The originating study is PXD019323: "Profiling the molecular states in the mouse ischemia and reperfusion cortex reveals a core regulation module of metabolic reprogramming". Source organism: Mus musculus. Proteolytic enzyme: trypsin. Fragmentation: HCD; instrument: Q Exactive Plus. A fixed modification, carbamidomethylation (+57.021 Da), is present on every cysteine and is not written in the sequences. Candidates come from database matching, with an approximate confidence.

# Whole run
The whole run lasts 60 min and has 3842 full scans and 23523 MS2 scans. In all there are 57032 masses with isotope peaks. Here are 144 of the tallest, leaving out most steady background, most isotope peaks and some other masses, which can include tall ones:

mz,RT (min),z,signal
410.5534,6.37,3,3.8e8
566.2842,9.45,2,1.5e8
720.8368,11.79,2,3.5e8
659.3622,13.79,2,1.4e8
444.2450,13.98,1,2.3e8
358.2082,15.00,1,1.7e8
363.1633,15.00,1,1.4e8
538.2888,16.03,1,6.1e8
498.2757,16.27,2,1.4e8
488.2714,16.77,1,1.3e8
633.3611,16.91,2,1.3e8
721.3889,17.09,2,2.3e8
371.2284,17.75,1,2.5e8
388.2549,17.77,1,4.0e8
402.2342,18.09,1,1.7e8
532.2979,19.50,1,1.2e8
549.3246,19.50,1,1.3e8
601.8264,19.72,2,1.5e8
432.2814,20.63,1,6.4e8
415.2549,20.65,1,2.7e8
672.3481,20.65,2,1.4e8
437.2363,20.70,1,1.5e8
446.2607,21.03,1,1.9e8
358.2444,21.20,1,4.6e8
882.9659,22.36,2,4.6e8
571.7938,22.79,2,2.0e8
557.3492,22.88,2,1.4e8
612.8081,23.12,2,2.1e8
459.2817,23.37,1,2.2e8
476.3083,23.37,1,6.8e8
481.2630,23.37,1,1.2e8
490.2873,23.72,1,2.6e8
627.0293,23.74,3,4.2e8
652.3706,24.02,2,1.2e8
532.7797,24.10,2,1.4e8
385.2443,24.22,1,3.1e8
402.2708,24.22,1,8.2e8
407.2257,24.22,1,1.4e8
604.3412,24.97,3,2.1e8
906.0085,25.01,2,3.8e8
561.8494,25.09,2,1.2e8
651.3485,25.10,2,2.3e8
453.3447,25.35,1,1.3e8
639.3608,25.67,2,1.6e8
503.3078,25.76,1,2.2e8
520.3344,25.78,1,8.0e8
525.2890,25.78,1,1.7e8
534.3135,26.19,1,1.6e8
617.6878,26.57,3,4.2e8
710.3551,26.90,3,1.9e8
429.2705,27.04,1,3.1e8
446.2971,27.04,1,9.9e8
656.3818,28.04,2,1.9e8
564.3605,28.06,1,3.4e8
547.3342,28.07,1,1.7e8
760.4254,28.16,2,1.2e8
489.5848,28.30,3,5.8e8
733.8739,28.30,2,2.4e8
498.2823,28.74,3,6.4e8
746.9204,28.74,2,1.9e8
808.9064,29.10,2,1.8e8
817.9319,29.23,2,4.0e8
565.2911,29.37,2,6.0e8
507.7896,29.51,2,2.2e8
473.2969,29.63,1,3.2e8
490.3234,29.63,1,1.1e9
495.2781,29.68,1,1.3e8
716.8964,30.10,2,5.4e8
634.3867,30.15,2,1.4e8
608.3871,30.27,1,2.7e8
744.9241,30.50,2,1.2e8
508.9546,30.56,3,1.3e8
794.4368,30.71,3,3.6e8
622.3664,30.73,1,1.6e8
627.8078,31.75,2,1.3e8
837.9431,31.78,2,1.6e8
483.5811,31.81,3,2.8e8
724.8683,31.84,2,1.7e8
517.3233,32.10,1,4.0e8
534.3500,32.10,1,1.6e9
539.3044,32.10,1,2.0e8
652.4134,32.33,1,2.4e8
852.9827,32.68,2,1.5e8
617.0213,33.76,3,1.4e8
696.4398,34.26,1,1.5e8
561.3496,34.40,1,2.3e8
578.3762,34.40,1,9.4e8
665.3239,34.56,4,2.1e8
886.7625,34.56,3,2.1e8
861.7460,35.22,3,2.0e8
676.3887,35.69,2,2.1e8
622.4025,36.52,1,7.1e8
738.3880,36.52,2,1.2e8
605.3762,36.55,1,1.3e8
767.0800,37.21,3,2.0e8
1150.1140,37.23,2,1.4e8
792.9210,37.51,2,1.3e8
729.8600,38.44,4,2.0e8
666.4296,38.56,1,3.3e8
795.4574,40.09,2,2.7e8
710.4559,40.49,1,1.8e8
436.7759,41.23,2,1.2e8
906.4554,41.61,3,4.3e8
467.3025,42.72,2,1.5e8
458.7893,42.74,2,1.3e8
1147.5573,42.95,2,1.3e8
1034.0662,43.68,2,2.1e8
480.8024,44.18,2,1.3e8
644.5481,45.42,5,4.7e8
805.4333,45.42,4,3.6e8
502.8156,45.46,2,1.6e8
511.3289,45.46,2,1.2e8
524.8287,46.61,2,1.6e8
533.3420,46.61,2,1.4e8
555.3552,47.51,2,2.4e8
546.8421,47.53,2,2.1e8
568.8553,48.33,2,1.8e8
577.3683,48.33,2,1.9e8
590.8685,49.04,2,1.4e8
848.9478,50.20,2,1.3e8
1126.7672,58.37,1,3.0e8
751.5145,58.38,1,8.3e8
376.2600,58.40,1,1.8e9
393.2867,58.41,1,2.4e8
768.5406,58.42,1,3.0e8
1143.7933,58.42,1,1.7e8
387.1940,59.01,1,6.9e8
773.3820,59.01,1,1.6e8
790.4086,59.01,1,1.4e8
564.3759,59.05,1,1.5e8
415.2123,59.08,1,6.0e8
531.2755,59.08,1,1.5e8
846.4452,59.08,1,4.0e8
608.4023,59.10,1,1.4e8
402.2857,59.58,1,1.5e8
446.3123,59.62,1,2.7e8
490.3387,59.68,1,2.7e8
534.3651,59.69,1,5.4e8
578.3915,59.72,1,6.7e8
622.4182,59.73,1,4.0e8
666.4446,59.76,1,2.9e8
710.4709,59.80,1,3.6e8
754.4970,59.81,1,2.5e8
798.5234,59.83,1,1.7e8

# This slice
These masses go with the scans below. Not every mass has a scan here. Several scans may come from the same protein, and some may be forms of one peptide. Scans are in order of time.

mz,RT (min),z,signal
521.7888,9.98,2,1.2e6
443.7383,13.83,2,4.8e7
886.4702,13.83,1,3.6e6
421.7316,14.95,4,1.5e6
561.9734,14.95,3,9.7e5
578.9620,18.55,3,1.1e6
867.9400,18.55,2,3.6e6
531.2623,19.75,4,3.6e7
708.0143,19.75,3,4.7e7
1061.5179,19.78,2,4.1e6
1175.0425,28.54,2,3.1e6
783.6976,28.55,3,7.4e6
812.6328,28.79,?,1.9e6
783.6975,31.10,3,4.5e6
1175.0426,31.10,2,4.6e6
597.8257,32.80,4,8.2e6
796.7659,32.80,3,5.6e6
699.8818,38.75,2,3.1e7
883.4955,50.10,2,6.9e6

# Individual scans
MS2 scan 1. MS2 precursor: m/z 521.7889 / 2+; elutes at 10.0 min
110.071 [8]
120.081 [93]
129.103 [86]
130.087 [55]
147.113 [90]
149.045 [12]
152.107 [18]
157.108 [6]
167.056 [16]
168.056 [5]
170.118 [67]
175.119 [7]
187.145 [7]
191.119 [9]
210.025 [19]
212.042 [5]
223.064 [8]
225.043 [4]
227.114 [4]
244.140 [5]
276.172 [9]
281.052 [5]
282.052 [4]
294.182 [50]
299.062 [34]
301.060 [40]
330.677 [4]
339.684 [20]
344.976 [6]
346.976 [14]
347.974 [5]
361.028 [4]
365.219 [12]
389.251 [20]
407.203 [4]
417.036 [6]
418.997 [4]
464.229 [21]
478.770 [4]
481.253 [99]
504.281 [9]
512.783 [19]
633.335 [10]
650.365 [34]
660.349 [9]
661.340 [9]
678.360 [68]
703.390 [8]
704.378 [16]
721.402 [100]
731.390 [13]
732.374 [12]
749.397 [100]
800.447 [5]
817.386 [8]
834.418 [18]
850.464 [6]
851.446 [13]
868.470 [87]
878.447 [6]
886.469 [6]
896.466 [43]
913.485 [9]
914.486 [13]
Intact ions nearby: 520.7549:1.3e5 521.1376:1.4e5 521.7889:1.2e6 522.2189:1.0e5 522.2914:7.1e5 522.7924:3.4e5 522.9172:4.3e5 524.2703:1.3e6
Ions assigned: 120.081: immonium F; 129.103: y1-H2O; 130.087: y1-NH3; 147.113: y1; 227.114: b2-NH3; 244.140: b2; 276.172: y2-H2O; 294.182: y2; 330.677: b5-H2O 2+; 339.684: b5 2+; 365.219: y3; 407.203: b3; 464.229: b4; 512.783: p-H2O 2+; 650.365: a5; 660.349: b5-H2O; 661.340: b5-NH3; 678.360: b5; 721.402: a6; 731.390: b6-H2O; 732.374: b6-NH3; 749.397: b6; 868.470: a7; 878.447: b7-H2O; 886.469: y7; 896.466: b7
Proposed sequence: RSYGK(hib)AFK, probability 90%

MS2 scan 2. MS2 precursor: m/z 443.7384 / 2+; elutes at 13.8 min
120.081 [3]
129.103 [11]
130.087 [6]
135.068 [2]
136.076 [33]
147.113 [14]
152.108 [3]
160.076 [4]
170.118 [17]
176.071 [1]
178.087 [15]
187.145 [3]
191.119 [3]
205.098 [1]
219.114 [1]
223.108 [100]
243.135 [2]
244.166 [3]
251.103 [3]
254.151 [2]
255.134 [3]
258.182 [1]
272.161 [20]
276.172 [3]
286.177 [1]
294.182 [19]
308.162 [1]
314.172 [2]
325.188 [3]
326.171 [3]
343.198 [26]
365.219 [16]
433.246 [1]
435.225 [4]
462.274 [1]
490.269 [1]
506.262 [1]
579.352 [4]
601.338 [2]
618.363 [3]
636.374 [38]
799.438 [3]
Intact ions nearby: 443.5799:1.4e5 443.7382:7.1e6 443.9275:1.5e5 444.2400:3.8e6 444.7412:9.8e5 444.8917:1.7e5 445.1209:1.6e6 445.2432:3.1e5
Against scan 1, this peptide measures about 156.10 Da lighter. Recurring here: that scan's y1, y2 and y3. Shifted by that mass: that scan's b3 to 251.103 (b2 here).
Ions assigned: 120.081: immonium F; 129.103: y1-H2O; 130.087: y1-NH3; 136.076: immonium Y; 147.113: y1; 191.119: AF-CO internal; 219.114: AF internal; 223.108: a2; 244.166: GK(hib)-CO internal; 251.103: b2; 258.182: K(hib)A-CO internal; 272.161: GK(hib) internal; 276.172: y2-H2O; 286.177: K(hib)A internal; 294.182: y2; 343.198: GK(hib)A internal; 365.219: y3; 433.246: K(hib)AF internal; 435.225: p-NH3 2+; 490.269: GK(hib)AF internal; 506.262: YGK(hib)A internal; 579.352: y4; 636.374: y5; 799.438: y6
Proposed sequence: SYGK(hib)AFK, probability 90%

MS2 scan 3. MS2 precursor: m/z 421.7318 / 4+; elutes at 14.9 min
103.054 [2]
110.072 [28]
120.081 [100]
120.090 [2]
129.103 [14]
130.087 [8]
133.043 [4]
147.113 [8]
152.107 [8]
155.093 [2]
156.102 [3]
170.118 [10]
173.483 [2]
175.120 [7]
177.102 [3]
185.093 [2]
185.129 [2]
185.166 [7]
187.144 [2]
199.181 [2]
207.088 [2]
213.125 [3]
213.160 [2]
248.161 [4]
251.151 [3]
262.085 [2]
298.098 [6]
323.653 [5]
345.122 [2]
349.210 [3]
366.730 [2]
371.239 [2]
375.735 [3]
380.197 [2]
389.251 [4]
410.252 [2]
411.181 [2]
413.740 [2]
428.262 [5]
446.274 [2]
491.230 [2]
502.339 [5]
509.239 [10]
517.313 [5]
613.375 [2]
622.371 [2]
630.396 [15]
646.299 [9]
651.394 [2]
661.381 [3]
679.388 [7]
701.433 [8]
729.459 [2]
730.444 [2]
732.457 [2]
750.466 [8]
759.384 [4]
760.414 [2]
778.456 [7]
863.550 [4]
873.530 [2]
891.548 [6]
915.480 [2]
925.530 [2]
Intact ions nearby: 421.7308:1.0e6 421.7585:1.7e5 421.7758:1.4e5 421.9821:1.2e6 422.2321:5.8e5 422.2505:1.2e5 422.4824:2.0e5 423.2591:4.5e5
Ions assigned: 110.072: immonium H; 120.081: immonium F; 129.103: y1-H2O; 130.087: y1-NH3; 133.043: immonium C(cam); 147.113: y1; 177.102: a2; 185.166: VL-CO internal; 213.160: VL internal; 248.161: y2; 251.151: LH internal; 262.085: CT internal; 298.098: HC internal; 323.653: y5 2+; 349.210: y3; 371.239: K(hib)R internal; 380.197: y6 2+; 411.181: LHC internal; 428.262: GK(hib)R internal; 491.230: y4-H2O; 509.239: y4; 646.299: y5; 759.384: y6; 760.414: y13-NH3 2+; 915.480: y8; 925.530: b8
Proposed sequence: FGK(hib)RPPGVLHCTTK, probability 90%

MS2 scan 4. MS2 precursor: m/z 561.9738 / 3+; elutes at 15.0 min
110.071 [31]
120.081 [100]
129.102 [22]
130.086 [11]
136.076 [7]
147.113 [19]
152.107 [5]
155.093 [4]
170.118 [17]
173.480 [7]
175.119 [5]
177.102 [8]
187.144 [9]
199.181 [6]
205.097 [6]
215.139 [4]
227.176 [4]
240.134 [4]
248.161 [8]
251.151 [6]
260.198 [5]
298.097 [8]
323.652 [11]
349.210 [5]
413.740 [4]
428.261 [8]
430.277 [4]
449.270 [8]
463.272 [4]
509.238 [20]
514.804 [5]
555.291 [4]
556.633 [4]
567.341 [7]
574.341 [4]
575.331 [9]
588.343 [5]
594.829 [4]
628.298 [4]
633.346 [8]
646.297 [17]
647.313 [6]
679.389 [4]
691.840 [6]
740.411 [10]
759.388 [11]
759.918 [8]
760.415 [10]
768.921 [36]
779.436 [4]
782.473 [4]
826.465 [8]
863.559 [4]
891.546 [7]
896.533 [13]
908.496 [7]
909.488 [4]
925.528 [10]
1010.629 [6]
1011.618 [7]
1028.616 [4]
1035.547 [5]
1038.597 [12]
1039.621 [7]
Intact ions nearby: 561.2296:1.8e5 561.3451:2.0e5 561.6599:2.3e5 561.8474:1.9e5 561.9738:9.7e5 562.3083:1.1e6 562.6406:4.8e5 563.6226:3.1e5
The same neutral mass as scan 3, at another charge and at about the same time. Recurring here: that scan's b8, y1, y2, y3, y4, y5, y5 2+ and y6.
Ions assigned: 110.071: immonium H; 120.081: immonium F; 129.102: y1-H2O; 130.086: y1-NH3; 147.113: y1; 177.102: a2; 205.097: b2; 248.161: y2; 251.151: LH internal; 298.097: HC internal; 323.652: y5 2+; 349.210: y3; 413.740: b7 2+; 428.261: GK(hib)R internal; 463.272: b8 2+; 509.238: y4; 555.291: y10 2+; 575.331: b4; 588.343: b10 2+; 628.298: y5-H2O; 633.346: y11 2+; 646.297: y5; 740.411: y12 2+; 759.388: y6; 759.918: y13-H2O 2+; 760.415: y13-NH3 2+; 768.921: y13 2+; 826.465: b7; 908.496: b8-NH3; 925.528: b8; 1038.597: b9
Proposed sequence: FGK(hib)RPPGVLHCTTK, probability 90%

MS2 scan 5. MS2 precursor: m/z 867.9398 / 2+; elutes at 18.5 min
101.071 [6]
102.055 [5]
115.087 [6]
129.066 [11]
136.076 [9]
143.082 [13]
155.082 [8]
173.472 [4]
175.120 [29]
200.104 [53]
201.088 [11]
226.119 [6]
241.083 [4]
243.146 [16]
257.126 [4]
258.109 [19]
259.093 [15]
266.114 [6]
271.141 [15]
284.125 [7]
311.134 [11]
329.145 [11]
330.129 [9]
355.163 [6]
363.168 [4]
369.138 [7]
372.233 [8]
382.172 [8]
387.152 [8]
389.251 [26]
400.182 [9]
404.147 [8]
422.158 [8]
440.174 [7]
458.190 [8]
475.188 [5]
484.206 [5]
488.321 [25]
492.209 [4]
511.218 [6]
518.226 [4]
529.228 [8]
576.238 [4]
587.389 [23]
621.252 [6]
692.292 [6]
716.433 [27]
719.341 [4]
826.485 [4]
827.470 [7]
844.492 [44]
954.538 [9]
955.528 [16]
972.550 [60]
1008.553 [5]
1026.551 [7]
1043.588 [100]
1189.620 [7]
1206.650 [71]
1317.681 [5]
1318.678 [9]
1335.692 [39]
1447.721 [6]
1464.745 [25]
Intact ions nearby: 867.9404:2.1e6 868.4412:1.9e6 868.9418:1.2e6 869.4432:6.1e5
Ions assigned: 101.071: immonium Q; 102.055: immonium E; 115.087: a2; 129.066: AG internal; 136.076: immonium Y; 143.082: b2; 175.120: y1; 200.104: b3; 201.088: AE internal; 241.083: EE-H2O internal; 243.146: a4; 257.126: QQ internal; 258.109: QE internal; 259.093: EE internal; 271.141: b4; 329.145: AGAE internal; 330.129: AEE internal; 363.168: YAQ internal; 382.172: b5-H2O; 387.152: GAEE internal; 389.251: y2; 400.182: b5; 404.147: EEY-H2O internal; 422.158: EEY internal; 488.321: y3; 492.209: EYAQ internal; 511.218: b6-H2O; 529.228: b6; 587.389: y4; 692.292: b7; 716.433: y5; 826.485: y6-H2O; 827.470: y6-NH3; 844.492: y6; 954.538: y7-H2O; 955.528: y7-NH3; 972.550: y7; 1043.588: y8; 1189.620: y9-NH3; 1206.650: y9; 1317.681: y10-H2O; 1318.678: y10-NH3; 1335.692: y10; 1447.721: y11-NH3; 1464.745: y11
Proposed sequence: AAGAEEYAQQEVVK(hib)R, probability 90%

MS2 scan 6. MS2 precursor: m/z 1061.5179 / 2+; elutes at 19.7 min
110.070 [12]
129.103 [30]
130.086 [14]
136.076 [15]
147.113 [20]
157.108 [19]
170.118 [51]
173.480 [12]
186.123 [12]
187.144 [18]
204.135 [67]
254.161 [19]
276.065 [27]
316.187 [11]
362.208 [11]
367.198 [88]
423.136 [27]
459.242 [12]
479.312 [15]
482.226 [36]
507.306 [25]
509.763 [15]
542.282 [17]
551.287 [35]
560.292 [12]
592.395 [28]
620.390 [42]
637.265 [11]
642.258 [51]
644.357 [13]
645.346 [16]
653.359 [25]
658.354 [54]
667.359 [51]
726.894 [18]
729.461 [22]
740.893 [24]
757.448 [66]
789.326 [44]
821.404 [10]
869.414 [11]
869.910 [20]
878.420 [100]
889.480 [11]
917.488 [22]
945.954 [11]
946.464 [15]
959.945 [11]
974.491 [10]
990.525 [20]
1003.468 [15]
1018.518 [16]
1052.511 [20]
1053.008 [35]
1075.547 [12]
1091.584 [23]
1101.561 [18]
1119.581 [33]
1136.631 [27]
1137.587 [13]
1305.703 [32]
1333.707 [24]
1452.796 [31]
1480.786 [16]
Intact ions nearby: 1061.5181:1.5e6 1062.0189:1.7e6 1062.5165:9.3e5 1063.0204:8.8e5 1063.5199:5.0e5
Ions assigned: 110.070: immonium H; 129.103: y1-H2O; 130.086: y1-NH3; 136.076: immonium Y; 147.113: y1; 186.123: y2-H2O; 204.135: y2; 254.161: b2; 276.065: CD internal; 316.187: TK(hib) internal; 362.208: K(hib)F internal; 367.198: y3; 423.136: FCD internal; 459.242: b8 2+; 479.312: a5; 482.226: y4; 507.306: b5; 509.763: b9 2+; 551.287: b10-H2O 2+; 560.292: b10 2+; 592.395: a6; 620.390: b6; 637.265: K(hib)FCD internal; 642.258: y5; 658.354: b11-H2O 2+; 667.359: b11 2+; 740.893: b12 2+; 757.448: b7; 789.326: y6; 869.414: b14-H2O 2+; 869.910: b14-NH3 2+; 878.420: b14 2+; 889.480: a8; 917.488: b8; 959.945: b15 2+; 1003.468: y7; 1052.511: p-H2O 2+; 1053.008: p-NH3 2+; 1091.584: a10; 1101.561: b10-H2O; 1119.581: b10; 1333.707: b11; 1480.786: b12
Proposed sequence: RPPGVLHCTTK(hib)FCDYGK, probability 90%

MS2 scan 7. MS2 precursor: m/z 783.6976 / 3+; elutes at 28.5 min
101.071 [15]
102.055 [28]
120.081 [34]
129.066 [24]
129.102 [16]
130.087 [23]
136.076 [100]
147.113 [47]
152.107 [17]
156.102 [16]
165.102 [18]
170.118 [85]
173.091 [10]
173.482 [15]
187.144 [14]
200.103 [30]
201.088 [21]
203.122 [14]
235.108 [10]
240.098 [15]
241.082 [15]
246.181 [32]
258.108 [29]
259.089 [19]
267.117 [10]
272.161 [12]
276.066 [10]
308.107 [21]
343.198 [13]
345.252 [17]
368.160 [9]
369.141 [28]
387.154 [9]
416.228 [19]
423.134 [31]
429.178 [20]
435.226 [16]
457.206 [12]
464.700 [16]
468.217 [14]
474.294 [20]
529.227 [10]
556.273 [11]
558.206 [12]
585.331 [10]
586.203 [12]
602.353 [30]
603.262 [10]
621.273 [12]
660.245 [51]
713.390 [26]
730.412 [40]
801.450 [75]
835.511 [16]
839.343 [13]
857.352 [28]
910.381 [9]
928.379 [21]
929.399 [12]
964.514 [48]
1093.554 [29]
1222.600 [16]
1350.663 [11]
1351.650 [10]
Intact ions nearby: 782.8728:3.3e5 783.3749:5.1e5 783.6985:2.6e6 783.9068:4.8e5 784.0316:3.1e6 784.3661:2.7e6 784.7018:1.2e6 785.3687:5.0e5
Ions assigned: 101.071: immonium Q; 102.055: immonium E; 120.081: immonium F; 129.066: AG internal; 129.102: y1-H2O; 130.087: y1-NH3; 136.076: immonium Y; 147.113: y1; 173.091: AE-CO internal; 200.103: AQ internal; 201.088: AE internal; 235.108: YA internal; 240.098: QE-H2O internal; 246.181: y2; 258.108: QE internal; 272.161: GK(hib) internal; 276.066: CD internal; 308.107: b2; 343.198: GK(hib)A internal; 345.252: y3; 387.154: GAEE internal; 423.134: b3; 429.178: b6 2+; 435.226: YGK(hib) internal; 457.206: AQQE internal; 464.700: b7 2+; 474.294: y4; 558.206: a4; 585.331: y5-NH3; 586.203: b4; 602.353: y5; 713.390: y6-NH3; 730.412: y6; 801.450: y7; 839.343: b6-H2O; 857.352: b6; 910.381: b7-H2O; 929.399: b16-H2O 2+; 964.514: y8; 1093.554: y9; 1222.600: y10; 1350.663: y12
Proposed sequence: FCDYGK(hib)AAGAEEYAQQEVVK, probability 90%

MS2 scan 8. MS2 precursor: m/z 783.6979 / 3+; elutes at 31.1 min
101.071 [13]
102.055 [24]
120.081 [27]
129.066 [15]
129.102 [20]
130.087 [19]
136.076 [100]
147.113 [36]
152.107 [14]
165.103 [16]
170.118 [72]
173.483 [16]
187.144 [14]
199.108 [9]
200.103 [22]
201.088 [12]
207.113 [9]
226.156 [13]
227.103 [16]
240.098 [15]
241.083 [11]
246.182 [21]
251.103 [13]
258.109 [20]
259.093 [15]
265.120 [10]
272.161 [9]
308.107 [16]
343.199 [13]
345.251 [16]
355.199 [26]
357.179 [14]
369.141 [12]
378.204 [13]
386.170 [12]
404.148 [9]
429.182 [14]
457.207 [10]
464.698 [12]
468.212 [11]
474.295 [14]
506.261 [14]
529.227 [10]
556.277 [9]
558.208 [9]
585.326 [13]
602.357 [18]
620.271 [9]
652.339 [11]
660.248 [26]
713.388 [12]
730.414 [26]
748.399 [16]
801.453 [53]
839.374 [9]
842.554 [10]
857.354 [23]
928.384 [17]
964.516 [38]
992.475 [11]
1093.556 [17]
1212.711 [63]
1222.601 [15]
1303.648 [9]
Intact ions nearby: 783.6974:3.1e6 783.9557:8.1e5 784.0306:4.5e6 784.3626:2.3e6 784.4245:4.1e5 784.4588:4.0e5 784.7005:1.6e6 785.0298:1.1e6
The same precursor as scan 7, but 3 min later. The peaks in common include that scan's y3, y4, y5, y6, y7, y8, y9 and y10.
Ions assigned: 101.071: immonium Q; 102.055: immonium E; 120.081: immonium F; 129.066: AG internal; 129.102: y1-H2O; 130.087: y1-NH3; 136.076: immonium Y; 147.113: y1; 200.103: AQ internal; 201.088: AE internal; 240.098: QE-H2O internal; 241.083: EE-H2O internal; 246.182: y2; 258.109: QE internal; 259.093: EE internal; 272.161: GK(hib) internal; 308.107: b2; 343.199: GK(hib)A internal; 345.251: y3; 357.179: QEV internal; 386.170: QQE internal; 429.182: b6 2+; 457.207: AQQE internal; 464.698: b7 2+; 474.295: y4; 506.261: YGK(hib)A internal; 585.326: y5-NH3; 602.357: y5; 713.388: y6-NH3; 730.414: y6; 801.453: y7; 857.354: b6; 928.384: b7; 964.516: y8; 1093.556: y9; 1222.601: y10
Proposed sequence: FCDYGK(hib)AAGAEEYAQQEVVK, probability 90%

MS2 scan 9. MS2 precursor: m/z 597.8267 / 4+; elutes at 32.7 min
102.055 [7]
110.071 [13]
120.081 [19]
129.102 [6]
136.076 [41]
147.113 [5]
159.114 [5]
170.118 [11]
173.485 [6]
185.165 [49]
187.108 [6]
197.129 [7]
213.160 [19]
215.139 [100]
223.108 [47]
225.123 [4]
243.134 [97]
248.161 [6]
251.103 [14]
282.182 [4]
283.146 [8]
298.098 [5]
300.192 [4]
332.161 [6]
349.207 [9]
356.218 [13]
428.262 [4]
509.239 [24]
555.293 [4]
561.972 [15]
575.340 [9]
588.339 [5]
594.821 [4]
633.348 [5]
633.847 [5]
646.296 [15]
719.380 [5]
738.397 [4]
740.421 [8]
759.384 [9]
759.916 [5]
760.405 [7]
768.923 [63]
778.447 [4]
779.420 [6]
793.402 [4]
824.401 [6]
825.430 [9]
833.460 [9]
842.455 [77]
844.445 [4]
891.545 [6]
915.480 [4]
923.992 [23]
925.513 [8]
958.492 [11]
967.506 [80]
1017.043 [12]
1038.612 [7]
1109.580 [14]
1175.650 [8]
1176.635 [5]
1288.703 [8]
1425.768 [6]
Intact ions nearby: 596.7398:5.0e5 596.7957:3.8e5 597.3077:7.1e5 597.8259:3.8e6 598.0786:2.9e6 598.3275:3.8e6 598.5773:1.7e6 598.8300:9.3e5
Relative to scan 4, this peptide measures about 704.38 Da heavier. Shared peaks include scan 4's y3, y4, y5, y6, y10 2+, y11 2+, y12 2+ and y13 2+.
Ions assigned: 102.055: immonium E; 110.071: immonium H; 120.081: immonium F; 129.102: y1-H2O; 136.076: immonium Y; 147.113: y1; 159.114: VS-CO internal; 185.165: LV-CO internal; 187.108: VS internal; 213.160: LV internal; 215.139: a2; 223.108: SY-CO internal; 225.123: b2-H2O; 243.134: b2; 248.161: y2; 251.103: SY internal; 282.182: LVS-H2O internal; 298.098: HC internal; 300.192: LVS internal; 349.207: y3; 356.218: b3; 428.262: GK(hib)R internal; 509.239: y4; 555.293: y10 2+; 561.972: y14 3+; 633.348: y11 2+; 633.847: y11 2+ isotope; 646.296: y5; 740.421: y12 2+; 759.384: y6; 759.916: y13-H2O 2+; 760.405: y13-NH3 2+; 768.923: y13 2+; 833.460: y14-H2O 2+; 842.455: y14 2+; 915.480: y8; 923.992: y15 2+; 958.492: y16-H2O 2+; 967.506: y16 2+; 1017.043: y17 2+; 1109.580: y10
Proposed sequence: LELVSYFGK(hib)RPPGVLHCTTK, probability 90%

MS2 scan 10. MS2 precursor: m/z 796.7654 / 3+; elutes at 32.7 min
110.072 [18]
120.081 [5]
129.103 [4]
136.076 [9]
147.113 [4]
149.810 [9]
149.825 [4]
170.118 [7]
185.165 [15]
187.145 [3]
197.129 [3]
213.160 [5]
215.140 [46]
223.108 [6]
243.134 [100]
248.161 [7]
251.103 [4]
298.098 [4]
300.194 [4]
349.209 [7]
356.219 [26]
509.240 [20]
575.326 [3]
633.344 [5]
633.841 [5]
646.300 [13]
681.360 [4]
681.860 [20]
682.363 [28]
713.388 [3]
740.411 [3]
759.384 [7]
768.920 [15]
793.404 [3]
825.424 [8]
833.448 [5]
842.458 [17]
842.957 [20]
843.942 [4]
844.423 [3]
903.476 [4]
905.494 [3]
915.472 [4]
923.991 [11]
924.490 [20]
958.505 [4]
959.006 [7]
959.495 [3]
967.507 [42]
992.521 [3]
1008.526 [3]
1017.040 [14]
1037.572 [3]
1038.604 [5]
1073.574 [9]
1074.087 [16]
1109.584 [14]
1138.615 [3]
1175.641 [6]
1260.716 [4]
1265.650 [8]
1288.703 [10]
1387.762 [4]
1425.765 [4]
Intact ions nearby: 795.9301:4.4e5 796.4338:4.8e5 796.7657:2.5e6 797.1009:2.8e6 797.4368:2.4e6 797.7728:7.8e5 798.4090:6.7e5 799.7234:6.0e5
The same neutral mass as scan 9, at another charge and at about the same time. The peaks in common include that scan's y10, y11 2+, y12 2+, y13 2+, y14 2+, y15 2+, y16 2+ and y17 2+.
Ions assigned: 110.072: immonium H; 120.081: immonium F; 129.103: y1-H2O; 136.076: immonium Y; 147.113: y1; 185.165: LV-CO internal; 213.160: LV internal; 215.140: a2; 223.108: SY-CO internal; 243.134: b2; 248.161: y2; 251.103: SY internal; 298.098: HC internal; 300.194: LVS internal; 349.209: y3; 356.219: b3; 509.240: y4; 633.344: y11 2+; 633.841: y11 2+ isotope; 646.300: y5; 740.411: y12 2+; 759.384: y6; 768.920: y13 2+; 833.448: y14-H2O 2+; 842.458: y14 2+; 842.957: y14 2+ isotope; 915.472: y8; 923.991: y15 2+; 924.490: y15 2+ isotope; 958.505: y16-H2O 2+; 959.006: y16-H2O 2+ isotope; 967.507: y16 2+; 1008.526: y17-NH3 2+; 1017.040: y17 2+; 1073.574: y18 2+; 1109.584: y10
Proposed sequence: LELVSYFGK(hib)RPPGVLHCTTK, probability 90%

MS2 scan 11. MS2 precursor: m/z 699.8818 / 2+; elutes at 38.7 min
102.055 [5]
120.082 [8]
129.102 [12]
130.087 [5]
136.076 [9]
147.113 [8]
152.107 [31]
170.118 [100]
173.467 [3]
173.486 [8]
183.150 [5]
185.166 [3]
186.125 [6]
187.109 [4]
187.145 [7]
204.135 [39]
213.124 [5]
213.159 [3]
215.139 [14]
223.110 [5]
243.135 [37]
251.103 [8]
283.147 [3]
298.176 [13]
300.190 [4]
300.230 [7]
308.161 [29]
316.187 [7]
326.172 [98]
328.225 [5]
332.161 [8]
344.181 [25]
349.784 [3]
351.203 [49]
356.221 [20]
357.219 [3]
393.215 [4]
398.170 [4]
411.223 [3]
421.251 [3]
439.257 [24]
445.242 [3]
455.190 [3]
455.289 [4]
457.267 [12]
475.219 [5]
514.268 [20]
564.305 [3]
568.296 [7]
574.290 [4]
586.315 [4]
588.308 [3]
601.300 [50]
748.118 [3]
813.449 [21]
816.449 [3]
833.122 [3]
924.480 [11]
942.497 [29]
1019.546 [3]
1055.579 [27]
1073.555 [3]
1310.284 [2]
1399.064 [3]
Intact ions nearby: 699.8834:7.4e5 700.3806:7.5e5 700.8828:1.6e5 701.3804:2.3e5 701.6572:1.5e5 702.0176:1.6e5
Ions assigned: 102.055: a1; 120.082: immonium F; 129.102: y1-H2O; 130.087: y1-NH3; 136.076: immonium Y; 147.113: y1; 185.166: LV-CO internal; 186.125: y2-H2O; 187.109: y2-NH3; 204.135: y2; 213.159: LV internal; 215.139: LE-CO internal; 223.110: SY-CO internal; 243.135: LE internal; 251.103: SY internal; 300.190: LVS internal; 300.230: K(hib)L-CO internal; 316.187: a2; 326.172: b2-H2O; 328.225: K(hib)L internal; 344.181: b2; 351.203: y3; 356.221: LEL internal; 398.170: SYF internal; 439.257: b3-H2O; 455.289: LELV internal; 457.267: b3; 514.268: y4; 568.296: b4-H2O; 586.315: b4; 601.300: y5; 813.449: y7; 924.480: y8-H2O; 942.497: y8; 1055.579: y9
Proposed sequence: EK(hib)LELVSYFGK, probability 90%

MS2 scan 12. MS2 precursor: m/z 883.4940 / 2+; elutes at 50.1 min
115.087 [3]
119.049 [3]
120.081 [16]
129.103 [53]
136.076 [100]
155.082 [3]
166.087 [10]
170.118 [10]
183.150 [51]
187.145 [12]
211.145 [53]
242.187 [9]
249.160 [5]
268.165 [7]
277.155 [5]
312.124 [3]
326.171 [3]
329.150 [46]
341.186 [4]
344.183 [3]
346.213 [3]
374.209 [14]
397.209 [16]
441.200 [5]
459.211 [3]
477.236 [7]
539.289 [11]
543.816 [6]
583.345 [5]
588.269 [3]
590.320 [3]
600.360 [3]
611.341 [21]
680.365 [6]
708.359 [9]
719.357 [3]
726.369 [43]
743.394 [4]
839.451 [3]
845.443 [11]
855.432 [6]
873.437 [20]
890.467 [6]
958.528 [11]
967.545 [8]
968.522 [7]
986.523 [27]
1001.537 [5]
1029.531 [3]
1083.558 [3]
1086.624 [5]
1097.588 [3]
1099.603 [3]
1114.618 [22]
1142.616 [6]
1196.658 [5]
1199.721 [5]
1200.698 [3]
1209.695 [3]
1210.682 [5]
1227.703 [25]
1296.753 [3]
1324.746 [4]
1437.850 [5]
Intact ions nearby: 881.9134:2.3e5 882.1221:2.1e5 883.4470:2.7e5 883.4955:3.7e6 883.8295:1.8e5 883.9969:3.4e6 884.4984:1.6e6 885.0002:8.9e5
Ions assigned: 120.081: immonium F; 136.076: immonium Y; 166.087: y1; 242.187: b2; 268.165: PGL internal; 329.150: y2; 374.209: PLY internal; 397.209: PGLE internal; 441.200: EK(hib)D-H2O internal; 459.211: EK(hib)D internal; 477.236: K(hib)DF internal; 539.289: y4; 590.320: K(hib)DFL internal; 611.341: PGLEK(hib) internal; 726.369: PGLEK(hib)D internal; 967.545: b8; 1086.624: a9; 1097.588: b9-NH3; 1114.618: b9; 1209.695: b10-H2O; 1210.682: b10-NH3; 1227.703: b10; 1296.753: a11; 1324.746: b11; 1437.850: b12
Proposed sequence: LKPGLEK(hib)DFLPLYF, probability 90%

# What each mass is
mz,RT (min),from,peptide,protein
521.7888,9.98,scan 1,RSYGK(hib)AFK,Cnp
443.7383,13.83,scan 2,SYGK(hib)AFK,Cnp
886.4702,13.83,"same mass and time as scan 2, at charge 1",SYGK(hib)AFK,Cnp
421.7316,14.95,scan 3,FGK(hib)RPPGVLHCTTK,Cnp
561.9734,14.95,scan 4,FGK(hib)RPPGVLHCTTK,Cnp
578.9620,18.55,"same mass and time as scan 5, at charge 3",AAGAEEYAQQEVVK(hib)R,Cnp
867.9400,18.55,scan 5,AAGAEEYAQQEVVK(hib)R,Cnp
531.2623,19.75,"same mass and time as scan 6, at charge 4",RPPGVLHCTTK(hib)FCDYGK,Cnp
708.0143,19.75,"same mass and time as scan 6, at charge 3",RPPGVLHCTTK(hib)FCDYGK,Cnp
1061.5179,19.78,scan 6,RPPGVLHCTTK(hib)FCDYGK,Cnp
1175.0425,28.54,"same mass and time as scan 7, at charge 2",FCDYGK(hib)AAGAEEYAQQEVVK,Cnp
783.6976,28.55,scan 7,FCDYGK(hib)AAGAEEYAQQEVVK,Cnp
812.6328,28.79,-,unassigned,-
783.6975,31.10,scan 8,FCDYGK(hib)AAGAEEYAQQEVVK,Cnp
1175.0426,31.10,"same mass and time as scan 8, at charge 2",FCDYGK(hib)AAGAEEYAQQEVVK,Cnp
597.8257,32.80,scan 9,LELVSYFGK(hib)RPPGVLHCTTK,Cnp
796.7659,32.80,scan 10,LELVSYFGK(hib)RPPGVLHCTTK,Cnp
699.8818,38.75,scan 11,EK(hib)LELVSYFGK,Cnp
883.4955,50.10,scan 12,LKPGLEK(hib)DFLPLYF,Cnp

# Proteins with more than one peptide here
- Scans 1, 2, 3, 4, 5, 6, 7, 8, 9, 10, 11 and 12: 9 peptides of 2',3'-cyclic-nucleotide 3'-phosphodiesterase (Cnp, P16330). These scans cover residues 176-189 and 233-282 of its 420 residues.